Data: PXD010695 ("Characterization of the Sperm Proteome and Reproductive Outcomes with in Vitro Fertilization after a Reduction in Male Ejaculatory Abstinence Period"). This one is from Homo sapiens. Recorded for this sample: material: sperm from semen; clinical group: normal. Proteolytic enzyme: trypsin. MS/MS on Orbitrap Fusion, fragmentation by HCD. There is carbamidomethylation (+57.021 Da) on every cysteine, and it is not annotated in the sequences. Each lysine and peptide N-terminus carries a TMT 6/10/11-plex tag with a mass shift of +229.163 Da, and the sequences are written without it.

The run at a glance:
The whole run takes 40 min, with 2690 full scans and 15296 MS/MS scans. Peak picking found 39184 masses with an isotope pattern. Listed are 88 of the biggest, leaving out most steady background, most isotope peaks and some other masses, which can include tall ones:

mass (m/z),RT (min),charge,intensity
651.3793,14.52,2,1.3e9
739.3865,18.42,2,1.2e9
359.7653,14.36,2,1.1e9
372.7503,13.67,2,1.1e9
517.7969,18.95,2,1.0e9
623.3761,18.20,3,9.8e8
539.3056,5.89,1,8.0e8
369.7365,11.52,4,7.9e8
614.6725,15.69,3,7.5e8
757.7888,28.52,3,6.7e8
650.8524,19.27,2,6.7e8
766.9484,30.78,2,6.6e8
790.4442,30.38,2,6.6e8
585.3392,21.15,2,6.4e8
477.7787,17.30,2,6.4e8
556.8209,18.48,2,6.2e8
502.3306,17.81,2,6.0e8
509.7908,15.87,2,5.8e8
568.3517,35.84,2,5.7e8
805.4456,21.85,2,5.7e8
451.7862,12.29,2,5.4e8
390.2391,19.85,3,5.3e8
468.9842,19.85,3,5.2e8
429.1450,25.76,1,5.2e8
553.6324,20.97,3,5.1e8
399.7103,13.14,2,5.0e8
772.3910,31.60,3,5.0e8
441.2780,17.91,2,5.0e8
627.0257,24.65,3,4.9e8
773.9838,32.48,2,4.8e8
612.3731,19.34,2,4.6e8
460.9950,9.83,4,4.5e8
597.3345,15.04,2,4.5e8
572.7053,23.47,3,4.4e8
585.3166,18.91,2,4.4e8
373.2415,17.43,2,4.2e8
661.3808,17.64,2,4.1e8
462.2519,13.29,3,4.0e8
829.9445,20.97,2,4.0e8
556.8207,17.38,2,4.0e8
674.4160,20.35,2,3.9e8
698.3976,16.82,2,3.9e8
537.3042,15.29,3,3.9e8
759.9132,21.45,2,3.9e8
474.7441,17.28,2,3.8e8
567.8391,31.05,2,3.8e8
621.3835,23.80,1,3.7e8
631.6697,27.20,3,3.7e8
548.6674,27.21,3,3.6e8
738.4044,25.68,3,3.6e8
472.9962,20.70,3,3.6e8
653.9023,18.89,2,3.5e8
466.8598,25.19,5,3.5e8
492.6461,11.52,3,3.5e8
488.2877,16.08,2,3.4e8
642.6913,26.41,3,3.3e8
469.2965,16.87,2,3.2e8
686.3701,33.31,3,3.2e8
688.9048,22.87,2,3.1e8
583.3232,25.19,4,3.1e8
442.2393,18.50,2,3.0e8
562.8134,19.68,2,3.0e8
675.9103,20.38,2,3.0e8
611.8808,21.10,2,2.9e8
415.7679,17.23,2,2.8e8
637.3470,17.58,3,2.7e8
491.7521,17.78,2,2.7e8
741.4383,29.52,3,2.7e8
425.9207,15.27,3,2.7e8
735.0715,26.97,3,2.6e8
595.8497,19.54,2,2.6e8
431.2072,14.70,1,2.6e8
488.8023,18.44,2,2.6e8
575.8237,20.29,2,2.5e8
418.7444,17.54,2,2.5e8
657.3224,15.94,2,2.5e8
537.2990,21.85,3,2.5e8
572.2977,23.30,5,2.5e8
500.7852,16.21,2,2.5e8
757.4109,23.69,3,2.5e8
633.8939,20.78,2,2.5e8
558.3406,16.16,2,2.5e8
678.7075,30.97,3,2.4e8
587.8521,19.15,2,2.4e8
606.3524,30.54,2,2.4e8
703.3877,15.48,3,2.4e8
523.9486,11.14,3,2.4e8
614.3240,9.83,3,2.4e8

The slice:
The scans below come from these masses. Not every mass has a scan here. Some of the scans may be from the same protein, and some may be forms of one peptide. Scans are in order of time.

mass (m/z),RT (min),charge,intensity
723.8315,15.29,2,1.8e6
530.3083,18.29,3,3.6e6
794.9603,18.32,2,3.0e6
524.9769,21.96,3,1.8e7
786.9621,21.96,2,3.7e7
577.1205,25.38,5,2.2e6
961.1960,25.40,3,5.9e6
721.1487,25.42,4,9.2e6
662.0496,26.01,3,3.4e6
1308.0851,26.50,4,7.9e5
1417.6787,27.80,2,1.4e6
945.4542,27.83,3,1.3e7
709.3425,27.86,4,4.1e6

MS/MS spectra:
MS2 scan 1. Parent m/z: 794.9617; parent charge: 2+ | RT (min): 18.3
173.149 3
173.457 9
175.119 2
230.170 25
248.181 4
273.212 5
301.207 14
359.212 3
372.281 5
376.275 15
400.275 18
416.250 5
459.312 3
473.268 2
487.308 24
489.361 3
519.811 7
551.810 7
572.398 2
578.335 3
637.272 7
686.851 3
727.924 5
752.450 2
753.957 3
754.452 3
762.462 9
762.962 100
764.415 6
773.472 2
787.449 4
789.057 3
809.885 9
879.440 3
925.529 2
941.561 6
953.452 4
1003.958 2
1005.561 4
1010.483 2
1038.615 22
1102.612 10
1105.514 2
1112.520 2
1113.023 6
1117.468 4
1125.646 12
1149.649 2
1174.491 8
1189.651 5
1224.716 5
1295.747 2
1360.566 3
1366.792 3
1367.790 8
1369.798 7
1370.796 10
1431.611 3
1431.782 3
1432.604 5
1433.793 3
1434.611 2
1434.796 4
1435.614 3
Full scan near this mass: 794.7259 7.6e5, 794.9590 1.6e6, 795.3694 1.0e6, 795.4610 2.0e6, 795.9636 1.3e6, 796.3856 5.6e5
ID: AVSPPASNM(+15.99)LK, probability 0.99
Source protein: Cysteine-rich secretory protein 2 (CRISP2, P16562)
Fragment annotation:
  230.170 tag ion
  273.212 a1+
  301.207 b1+
  372.281 a2+
  376.275 y1+
  400.275 b2+
  459.312 a3+
  487.308 b3+
  489.361 y2+
  519.811 y8-CH4SO++
  551.810 y8++
  572.398 y3-CH4SO+
  752.450 b6+
  762.962 prec-CH4SO++
  773.472 y5-CH4SO+
  941.561 y7-CH4SO+
  1005.561 y7+
  1038.615 y8-CH4SO+
  1102.612 y8+
  1125.646 y9-CH4SO+
  1149.649 b10-CH4SO+
  1189.651 y9+
  1224.716 y10-CH4SO+

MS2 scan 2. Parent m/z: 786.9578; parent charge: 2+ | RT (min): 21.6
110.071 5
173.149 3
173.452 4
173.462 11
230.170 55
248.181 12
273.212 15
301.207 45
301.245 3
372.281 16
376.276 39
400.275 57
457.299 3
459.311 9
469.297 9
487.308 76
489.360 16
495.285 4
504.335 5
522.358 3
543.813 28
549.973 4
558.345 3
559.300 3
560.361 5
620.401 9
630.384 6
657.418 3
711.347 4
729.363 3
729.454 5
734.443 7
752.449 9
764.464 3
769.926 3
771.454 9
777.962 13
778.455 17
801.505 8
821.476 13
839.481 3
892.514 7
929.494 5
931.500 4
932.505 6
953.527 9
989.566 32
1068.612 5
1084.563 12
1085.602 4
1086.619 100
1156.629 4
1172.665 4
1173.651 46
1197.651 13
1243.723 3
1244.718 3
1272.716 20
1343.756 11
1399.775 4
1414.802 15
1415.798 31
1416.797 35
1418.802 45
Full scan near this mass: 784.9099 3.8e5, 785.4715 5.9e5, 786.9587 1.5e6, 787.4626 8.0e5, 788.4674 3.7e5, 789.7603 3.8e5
Against scan 1, the neutral mass is about 16.01 Da lighter. Recurring here: that scan's b1+, b2+, b3+, b6+, y1+ and y2+. Shifted by that mass, divided by the ion's charge: scan 1's y7+ to 989.566, y8+ to 1086.619, y8++ to 543.813, y9+ to 1173.651.
ID: AVSPPASNMLK, probability 0.90
Source protein: Cysteine-rich secretory protein 2 (CRISP2, P16562)
Fragment annotation:
  230.170 tag ion
  273.212 a1+
  301.207 b1+
  372.281 a2+
  376.276 y1+
  400.275 b2+
  459.311 a3+
  469.297 b3-H2O+
  487.308 b3+
  489.360 y2+
  495.285 y7++
  543.813 y8++
  620.401 y3+
  734.443 y4+
  752.449 b6+
  777.962 prec-H2O++
  778.455 prec-NH3++
  821.476 y5+
  839.481 b7+
  892.514 y6+
  953.527 b8+
  989.566 y7+
  1068.612 y8-H2O+
  1084.563 b9+
  1086.619 y8+
  1156.629 y9-NH3+
  1173.651 y9+
  1197.651 b10+
  1272.716 y10+

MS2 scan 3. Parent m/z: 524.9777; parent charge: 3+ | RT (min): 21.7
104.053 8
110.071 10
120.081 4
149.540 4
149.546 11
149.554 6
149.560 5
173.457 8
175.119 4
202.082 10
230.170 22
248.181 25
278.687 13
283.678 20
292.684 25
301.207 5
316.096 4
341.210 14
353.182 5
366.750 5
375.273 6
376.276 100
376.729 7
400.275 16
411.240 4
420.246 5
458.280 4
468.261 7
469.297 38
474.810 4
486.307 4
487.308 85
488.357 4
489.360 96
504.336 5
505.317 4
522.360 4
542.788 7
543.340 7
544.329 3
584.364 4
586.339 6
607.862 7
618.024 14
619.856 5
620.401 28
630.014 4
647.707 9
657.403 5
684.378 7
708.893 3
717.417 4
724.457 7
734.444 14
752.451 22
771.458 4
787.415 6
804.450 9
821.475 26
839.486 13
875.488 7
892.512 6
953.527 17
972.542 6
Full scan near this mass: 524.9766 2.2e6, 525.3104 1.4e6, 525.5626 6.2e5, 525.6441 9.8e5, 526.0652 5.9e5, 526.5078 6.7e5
Same neutral mass as scan 2, at another charge and at about the same time. Shared peaks include that scan's b7+, b8+, y1+, y2+, y3+, y4+, y5+ and y6+.
ID: AVSPPASNMLK, probability 0.99
Source protein: Cysteine-rich secretory protein 2 (CRISP2, P16562)
Fragment annotation:
  104.053 imm(M)
  202.082 int(SN)
  230.170 tag ion
  301.207 b1+
  353.182 int(SPPA)
  376.276 y1+
  400.275 b2+
  411.240 y5++
  469.297 b3-H2O+
  487.308 b3+
  489.360 y2+
  584.364 b4+
  620.401 y3+
  717.417 y4-NH3+
  724.457 a6+
  734.444 y4+
  752.451 b6+
  804.450 y5-NH3+
  821.475 y5+
  839.486 b7+
  875.488 y6-NH3+
  892.512 y6+
  953.527 b8+
  972.542 y7-NH3+

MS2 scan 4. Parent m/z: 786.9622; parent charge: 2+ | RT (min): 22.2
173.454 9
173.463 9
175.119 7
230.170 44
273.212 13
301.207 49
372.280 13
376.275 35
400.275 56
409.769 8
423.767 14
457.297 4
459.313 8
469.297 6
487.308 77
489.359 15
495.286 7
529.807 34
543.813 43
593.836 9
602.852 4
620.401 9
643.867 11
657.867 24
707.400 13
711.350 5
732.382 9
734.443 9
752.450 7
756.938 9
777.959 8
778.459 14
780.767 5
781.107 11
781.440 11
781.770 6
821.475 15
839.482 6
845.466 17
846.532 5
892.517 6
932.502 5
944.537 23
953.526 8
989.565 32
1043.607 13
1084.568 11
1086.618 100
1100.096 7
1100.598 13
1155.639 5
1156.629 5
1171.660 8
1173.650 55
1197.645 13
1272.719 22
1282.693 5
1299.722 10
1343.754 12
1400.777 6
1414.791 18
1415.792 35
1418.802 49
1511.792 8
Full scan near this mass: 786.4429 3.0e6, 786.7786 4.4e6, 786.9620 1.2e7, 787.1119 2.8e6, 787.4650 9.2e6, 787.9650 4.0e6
The same neutral mass as scan 3, at another charge and at about the same time. Shared peaks include that scan's b7+, b8+, y1+, y2+, y3+, y4+, y5+ and y6+.
ID: AVSPPASNMLK, probability 0.99
Source protein: Cysteine-rich secretory protein 2 (CRISP2, P16562)
Fragment annotation:
  230.170 tag ion
  273.212 a1+
  301.207 b1+
  372.280 a2+
  376.275 y1+
  400.275 b2+
  459.313 a3+
  469.297 b3-H2O+
  487.308 b3+
  489.359 y2+
  495.286 y7++
  543.813 y8++
  620.401 y3+
  734.443 y4+
  752.450 b6+
  777.959 prec-H2O++
  778.459 prec-H2O++ iso1
  821.475 y5+
  839.482 b7+
  892.517 y6+
  953.526 b8+
  989.565 y7+
  1084.568 b9+
  1086.618 y8+
  1155.639 y9-H2O+
  1156.629 y9-NH3+
  1173.650 y9+
  1197.645 b10+
  1272.719 y10+

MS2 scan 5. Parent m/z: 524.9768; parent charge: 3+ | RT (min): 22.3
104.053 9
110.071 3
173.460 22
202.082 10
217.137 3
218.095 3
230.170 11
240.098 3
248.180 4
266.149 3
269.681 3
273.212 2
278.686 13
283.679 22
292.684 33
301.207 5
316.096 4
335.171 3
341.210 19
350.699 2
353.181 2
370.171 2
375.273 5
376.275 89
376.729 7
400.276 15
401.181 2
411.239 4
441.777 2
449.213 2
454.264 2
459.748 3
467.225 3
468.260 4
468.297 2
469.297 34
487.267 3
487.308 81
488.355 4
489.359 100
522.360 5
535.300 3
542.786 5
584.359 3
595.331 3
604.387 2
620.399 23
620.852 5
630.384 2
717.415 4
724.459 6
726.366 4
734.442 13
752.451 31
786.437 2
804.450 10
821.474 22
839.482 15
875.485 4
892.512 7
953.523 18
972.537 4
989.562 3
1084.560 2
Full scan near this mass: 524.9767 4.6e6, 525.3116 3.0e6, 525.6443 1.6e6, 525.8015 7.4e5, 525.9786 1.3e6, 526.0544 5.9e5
Same neutral mass as scan 4, in a different charge state and at about the same time. Shared peaks include that scan's b9+, y1+, y2+, y3+, y4+, y5+, y6+ and y7+.
ID: AVSPPASNMLK, probability 0.99
Source protein: Cysteine-rich secretory protein 2 (CRISP2, P16562)
Fragment annotation:
  104.053 imm(M)
  202.082 int(SN)
  230.170 tag ion
  266.149 int(PPA)
  273.212 a1+
  301.207 b1+
  353.181 int(SPPA)
  370.171 int(PASN)
  376.275 y1+
  400.276 b2+
  411.239 y5++
  467.225 int(PPASN)
  469.297 b3-H2O+
  487.308 b3+
  489.359 y2+
  535.300 y8-NH3++
  584.359 b4+
  620.399 y3+
  717.415 y4-NH3+
  724.459 a6+
  734.442 y4+
  752.451 b6+
  804.450 y5-NH3+
  821.474 y5+
  839.482 b7+
  875.485 y6-NH3+
  892.512 y6+
  953.523 b8+
  972.537 y7-NH3+
  989.562 y7+
  1084.560 b9+

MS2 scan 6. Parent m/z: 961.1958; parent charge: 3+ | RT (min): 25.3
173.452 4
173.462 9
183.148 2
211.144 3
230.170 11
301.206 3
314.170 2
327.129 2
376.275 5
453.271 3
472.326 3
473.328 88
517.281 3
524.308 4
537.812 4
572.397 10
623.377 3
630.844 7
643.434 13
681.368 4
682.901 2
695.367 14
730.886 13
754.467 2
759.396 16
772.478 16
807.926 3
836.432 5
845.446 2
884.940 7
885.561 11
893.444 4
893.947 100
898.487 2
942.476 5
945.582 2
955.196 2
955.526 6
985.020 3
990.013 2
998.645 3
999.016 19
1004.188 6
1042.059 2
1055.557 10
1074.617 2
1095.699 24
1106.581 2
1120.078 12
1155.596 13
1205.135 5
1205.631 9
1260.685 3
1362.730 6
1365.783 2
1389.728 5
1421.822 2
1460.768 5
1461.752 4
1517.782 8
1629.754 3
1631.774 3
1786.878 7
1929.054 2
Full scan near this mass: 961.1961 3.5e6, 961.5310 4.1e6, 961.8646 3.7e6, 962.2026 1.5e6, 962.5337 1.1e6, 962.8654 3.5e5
ID: ASEAKEGEEAGPGDPLLEAVPK, probability 0.99
Source protein: Hsp90 co-chaperone Cdc37 (CDC37, Q16543)
Fragment annotation:
  183.148 int(PL-CO)
  211.144 int(PL)
  230.170 tag ion
  301.206 b1+
  314.170 int(LEA)
  327.129 int(GPGD)
  376.275 y1+
  453.271 int(PLLE)
  473.328 y2+
  517.281 b3+
  524.308 int(PLLEA)
  537.812 b6++
  572.397 y3+
  623.377 int(PLLEAV)
  630.844 b8++
  643.434 y4+
  682.901 y11++
  695.367 b9++
  730.886 b10++
  754.467 y5-H2O+
  759.396 b11++
  772.478 y5+
  807.926 b12++
  836.432 b13++
  884.940 b14-H2O++
  885.561 y6+
  893.947 b14++
  942.476 b15++
  945.582 b5+
  955.196 prec-H2O+++
  955.526 prec-NH3+++
  990.013 b16-H2O++
  998.645 y7+
  999.016 b16++
  1055.557 b17++
  1074.617 b6+
  1095.699 y8+
  1120.078 b18++
  1155.596 b19++
  1205.135 b20++
  1205.631 b20++ iso1
  1260.685 b8+
  1389.728 b9+
  1421.822 y12+
  1460.768 b10+
  1517.782 b11+
  1786.878 b14+

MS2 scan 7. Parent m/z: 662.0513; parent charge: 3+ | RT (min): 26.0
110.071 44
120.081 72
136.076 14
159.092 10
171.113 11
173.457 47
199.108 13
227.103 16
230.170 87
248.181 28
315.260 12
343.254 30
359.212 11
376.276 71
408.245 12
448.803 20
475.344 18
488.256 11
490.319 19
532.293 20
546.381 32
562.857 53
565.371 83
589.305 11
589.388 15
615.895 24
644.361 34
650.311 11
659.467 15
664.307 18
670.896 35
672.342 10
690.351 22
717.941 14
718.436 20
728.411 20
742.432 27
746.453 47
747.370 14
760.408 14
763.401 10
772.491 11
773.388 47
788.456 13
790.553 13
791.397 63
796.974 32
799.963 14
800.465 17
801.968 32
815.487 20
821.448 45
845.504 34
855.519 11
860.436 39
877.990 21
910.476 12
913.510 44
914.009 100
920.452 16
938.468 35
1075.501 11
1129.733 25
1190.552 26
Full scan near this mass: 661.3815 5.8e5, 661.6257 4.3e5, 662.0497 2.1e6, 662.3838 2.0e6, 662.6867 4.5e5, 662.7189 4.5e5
ID: LWDTDVEYKK, probability 0.99
Source protein: Transducin beta-like protein 2 (TBL2, Q9Y4P3)
Fragment annotation:
  136.076 imm(Y)
  159.092 imm(W)
  230.170 tag ion
  315.260 a1+
  343.254 b1+
  376.276 y1+
  448.803 y3++
  562.857 y5++
  644.361 b3+
  670.896 y7++
  728.411 y8++
  821.448 y9++
  860.436 b5+
Another precursor seems to contribute: SNTPILVDGKDVMPEVNK/4 at m/z 661.63, with y2+ 490.319, b3+ 532.293, y3+ 589.388, b5+ 742.432, y5+ 815.487, b6+ 855.519

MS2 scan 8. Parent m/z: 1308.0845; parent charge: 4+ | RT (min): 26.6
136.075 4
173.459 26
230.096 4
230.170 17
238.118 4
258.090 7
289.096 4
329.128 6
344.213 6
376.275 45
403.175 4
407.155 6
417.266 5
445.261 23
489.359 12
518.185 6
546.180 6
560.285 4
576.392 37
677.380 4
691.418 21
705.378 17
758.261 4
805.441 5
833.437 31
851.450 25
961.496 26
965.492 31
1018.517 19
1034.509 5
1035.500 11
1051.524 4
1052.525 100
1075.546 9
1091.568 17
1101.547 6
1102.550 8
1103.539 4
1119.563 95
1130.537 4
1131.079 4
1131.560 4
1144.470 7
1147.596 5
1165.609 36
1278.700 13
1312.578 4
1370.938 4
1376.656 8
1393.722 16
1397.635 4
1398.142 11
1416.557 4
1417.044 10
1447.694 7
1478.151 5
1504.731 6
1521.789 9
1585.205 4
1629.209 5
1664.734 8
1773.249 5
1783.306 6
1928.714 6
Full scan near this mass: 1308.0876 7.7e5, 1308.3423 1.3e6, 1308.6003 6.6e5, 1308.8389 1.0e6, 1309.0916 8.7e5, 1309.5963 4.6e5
ID: NTPYQQGTPCAGCPDDCDKGLCTN(+0.98)SCQYQDLLSNCDSLK, probability 0.75 or NTPYQQGTPCAGCPDDCDKGLCTNSCQ(+0.98)YQDLLSNCDSLK, probability 0.05
The peaks do not settle the modification site.
Source protein: Cysteine-rich secretory protein 2 (CRISP2, P16562), if the peptide is right
Fragment annotation under the best match:
  136.075 imm(Y)
  230.096 int(PC-CO)
  230.170 tag ion
  258.090 int(PC)
  289.096 int(CQ)
  329.128 int(PCA)
  344.213 b1+
  376.275 y1+
  407.155 int(YQD)
  417.266 a2+
  445.261 b2+
  489.359 y2+
  546.180 int(PCAGC)
  576.392 y3+
  677.380 a4+
  691.418 y4+
  705.378 b4+
  805.441 a5+
  833.437 b5+
  851.450 y5+
  961.496 b6+
  965.492 y6+
  1018.517 b7+
  1034.509 y7-H2O+
  1035.500 y7-NH3+
  1052.525 y7+
  1091.568 a8+
  1101.547 b8-H2O+
  1102.550 b8-H2O+ iso1
  1119.563 b8+
  1147.596 y8-H2O+
  1165.609 y8+
  1278.700 y9+
  1312.578 b19++
  1370.938 y31+++
  1376.656 b10+
  1393.722 y10+
  1397.635 b21++
  1398.142 b21++ iso1
  1447.694 b11+
  1521.789 y11+
  1629.209 b25++
  1664.734 b13+
  1773.249 b27++
  1783.306 y26++

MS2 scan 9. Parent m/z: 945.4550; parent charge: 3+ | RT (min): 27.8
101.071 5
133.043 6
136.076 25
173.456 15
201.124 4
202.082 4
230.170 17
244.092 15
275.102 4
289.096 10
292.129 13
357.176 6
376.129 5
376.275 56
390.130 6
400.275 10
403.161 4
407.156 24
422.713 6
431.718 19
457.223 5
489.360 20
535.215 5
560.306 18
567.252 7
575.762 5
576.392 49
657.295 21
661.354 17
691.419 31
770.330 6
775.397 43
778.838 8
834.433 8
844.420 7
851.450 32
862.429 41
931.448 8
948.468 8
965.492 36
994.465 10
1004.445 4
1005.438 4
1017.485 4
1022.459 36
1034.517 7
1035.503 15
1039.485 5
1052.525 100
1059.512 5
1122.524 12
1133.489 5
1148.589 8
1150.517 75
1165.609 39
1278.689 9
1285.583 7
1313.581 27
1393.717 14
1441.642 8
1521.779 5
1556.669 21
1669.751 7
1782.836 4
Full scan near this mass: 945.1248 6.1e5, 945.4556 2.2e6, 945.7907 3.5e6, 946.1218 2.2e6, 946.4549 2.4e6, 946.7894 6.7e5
ID: GLCTNSCQYQDLLSNCDSLK, probability 0.99
Source protein: Cysteine-rich secretory protein 2 (CRISP2, P16562)
Fragment annotation:
  101.071 imm(Q)
  133.043 imm(C(cam))
  136.076 imm(Y)
  201.124 int(LS)
  202.082 int(NS)
  230.170 tag ion
  244.092 int(QD)
  289.096 int(CQ)
  292.129 int(QY)
  357.176 int(QDL)
  376.129 int(CTN)
  376.275 y1+
  400.275 b2+
  407.156 int(YQD)
  489.360 y2+
  535.215 int(QYQD)
  560.306 b3+
  576.392 y3+
  661.354 b4+
  691.419 y4+
  775.397 b5+
  834.433 a6+
  844.420 b6-H2O+
  851.450 y5+
  862.429 b6+
  948.468 y6-NH3+
  965.492 y6+
  994.465 a7+
  1004.445 b7-H2O+
  1005.438 b7-NH3+
  1022.459 b7+
  1034.517 y7-H2O+
  1035.503 y7-NH3+
  1052.525 y7+
  1122.524 a8+
  1133.489 b8-NH3+
  1148.589 y8-NH3+
  1150.517 b8+
  1165.609 y8+
  1278.689 y9+
  1285.583 a9+
  1313.581 b9+
  1393.717 y10+
  1441.642 b10+
  1521.779 y11+
  1556.669 b11+
  1669.751 b12+
  1782.836 b13+

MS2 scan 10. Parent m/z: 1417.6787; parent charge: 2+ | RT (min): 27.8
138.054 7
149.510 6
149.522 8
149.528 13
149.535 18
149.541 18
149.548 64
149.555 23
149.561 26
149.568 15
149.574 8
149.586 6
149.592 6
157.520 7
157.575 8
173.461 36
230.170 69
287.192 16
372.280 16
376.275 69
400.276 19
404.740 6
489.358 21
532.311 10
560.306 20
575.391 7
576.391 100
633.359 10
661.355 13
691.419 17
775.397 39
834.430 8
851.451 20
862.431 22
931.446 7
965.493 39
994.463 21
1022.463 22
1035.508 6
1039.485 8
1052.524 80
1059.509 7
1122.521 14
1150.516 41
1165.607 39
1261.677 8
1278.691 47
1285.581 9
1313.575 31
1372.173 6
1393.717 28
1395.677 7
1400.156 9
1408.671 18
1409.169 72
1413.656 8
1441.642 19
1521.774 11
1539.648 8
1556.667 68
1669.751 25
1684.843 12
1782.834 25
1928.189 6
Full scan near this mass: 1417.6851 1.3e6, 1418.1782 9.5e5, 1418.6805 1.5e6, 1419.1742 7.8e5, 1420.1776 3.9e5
The same neutral mass as scan 9, at another charge and at about the same time. Shared peaks include that scan's y4+, y5+, y6+, y7+, y8+, y9+, y10+ and y11+.
ID: GLCTNSCQYQDLLSNCDSLK, probability 0.99
Source protein: Cysteine-rich secretory protein 2 (CRISP2, P16562)
Fragment annotation:
  230.170 tag ion
  287.192 b1+
  372.280 a2+
  376.275 y1+
  400.276 b2+
  489.358 y2+
  532.311 a3+
  560.306 b3+
  576.391 y3+
  633.359 a4+
  661.355 b4+
  691.419 y4+
  775.397 b5+
  834.430 y5-NH3+
  851.451 y5+
  862.431 b6+
  965.493 y6+
  994.463 a7+
  1022.463 b7+
  1052.524 y7+
  1122.521 a8+
  1150.516 b8+
  1165.607 y8+
  1261.677 y9-NH3+
  1278.691 y9+
  1285.581 a9+
  1313.575 b9+
  1393.717 y10+
  1408.671 prec-H2O++
  1409.169 prec-NH3++
  1441.642 b10+
  1521.774 y11+
  1539.648 b11-NH3+
  1556.667 b11+
  1669.751 b12+
  1684.843 y12+
  1782.834 b13+

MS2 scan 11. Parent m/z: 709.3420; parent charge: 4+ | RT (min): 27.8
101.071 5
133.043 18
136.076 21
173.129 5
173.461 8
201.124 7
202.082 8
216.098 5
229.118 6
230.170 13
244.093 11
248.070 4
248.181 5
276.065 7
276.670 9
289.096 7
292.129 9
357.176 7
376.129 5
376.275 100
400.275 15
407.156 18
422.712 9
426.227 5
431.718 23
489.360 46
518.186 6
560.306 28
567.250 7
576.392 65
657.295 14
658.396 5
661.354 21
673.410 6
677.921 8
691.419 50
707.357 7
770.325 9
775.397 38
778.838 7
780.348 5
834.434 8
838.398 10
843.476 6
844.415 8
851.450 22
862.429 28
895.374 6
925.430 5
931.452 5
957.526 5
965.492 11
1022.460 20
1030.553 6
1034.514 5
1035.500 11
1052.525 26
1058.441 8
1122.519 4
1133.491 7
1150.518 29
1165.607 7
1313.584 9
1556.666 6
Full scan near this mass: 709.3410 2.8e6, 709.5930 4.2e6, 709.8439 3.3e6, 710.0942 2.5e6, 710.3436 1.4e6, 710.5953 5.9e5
Same neutral mass as scan 10, in a different charge state and at about the same time. The peaks in common include that scan's y1+, y2+, y3+, y4+, y5+, y6+, y7+ and y8+.
ID: GLCTNSCQYQDLLSNCDSLK, probability 0.99
Source protein: Cysteine-rich secretory protein 2 (CRISP2, P16562)
Fragment annotation:
  101.071 imm(Q)
  133.043 imm(C(cam))
  136.076 imm(Y)
  173.129 int(LS-CO)
  201.124 int(LS)
  202.082 int(NS)
  216.098 int(TN)
  229.118 int(DL)
  230.170 tag ion
  244.093 int(QD)
  248.070 int(SC)
  276.065 int(CD)
  289.096 int(CQ)
  292.129 int(QY)
  357.176 int(QDL)
  376.129 int(CTN)
  376.275 y1+
  400.275 b2+
  407.156 int(YQD)
  426.227 y5++
  489.360 y2+
  560.306 b3+
  576.392 y3+
  661.354 b4+
  673.410 y4-H2O+
  691.419 y4+
  775.397 b5+
  834.434 a6+
  844.415 b6-H2O+
  851.450 y5+
  862.429 b6+
  965.492 y6+
  1022.460 b7+
  1034.514 y7-H2O+
  1035.500 y7-NH3+
  1052.525 y7+
  1122.519 a8+
  1133.491 b8-NH3+
  1150.518 b8+
  1165.607 y8+
  1313.584 b9+
  1556.666 b11+

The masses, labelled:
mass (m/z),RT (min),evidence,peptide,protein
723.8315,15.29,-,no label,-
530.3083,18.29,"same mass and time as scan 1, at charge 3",AVSPPASNM(+15.99)LK,CRISP2
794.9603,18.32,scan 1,AVSPPASNM(+15.99)LK,CRISP2
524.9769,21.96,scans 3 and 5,AVSPPASNMLK,CRISP2
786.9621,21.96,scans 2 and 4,AVSPPASNMLK,CRISP2
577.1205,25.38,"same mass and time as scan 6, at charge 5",ASEAKEGEEAGPGDPLLEAVPK,CDC37
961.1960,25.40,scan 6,ASEAKEGEEAGPGDPLLEAVPK,CDC37
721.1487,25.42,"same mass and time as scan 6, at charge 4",ASEAKEGEEAGPGDPLLEAVPK,CDC37
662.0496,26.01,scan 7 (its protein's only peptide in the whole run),LWDTDVEYKK,TBL2 (rests on one peptide)
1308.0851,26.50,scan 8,NTPYQQGTPCAGCPDDCDKGLCTN(+0.98)SCQYQDLLSNCDSLK (uncertain),"CRISP2, if the peptide is right"
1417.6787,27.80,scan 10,GLCTNSCQYQDLLSNCDSLK,CRISP2
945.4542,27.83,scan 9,GLCTNSCQYQDLLSNCDSLK,CRISP2
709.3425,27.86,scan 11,GLCTNSCQYQDLLSNCDSLK,CRISP2

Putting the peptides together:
- Scans 1, 2, 3, 4, 5, 9, 10 and 11: 2 peptides of Cysteine-rich secretory protein 2 (CRISP2, P16562). These scans cover residues 50-60 and 199-218 of its 243 residues. Scan 8 may belong here too.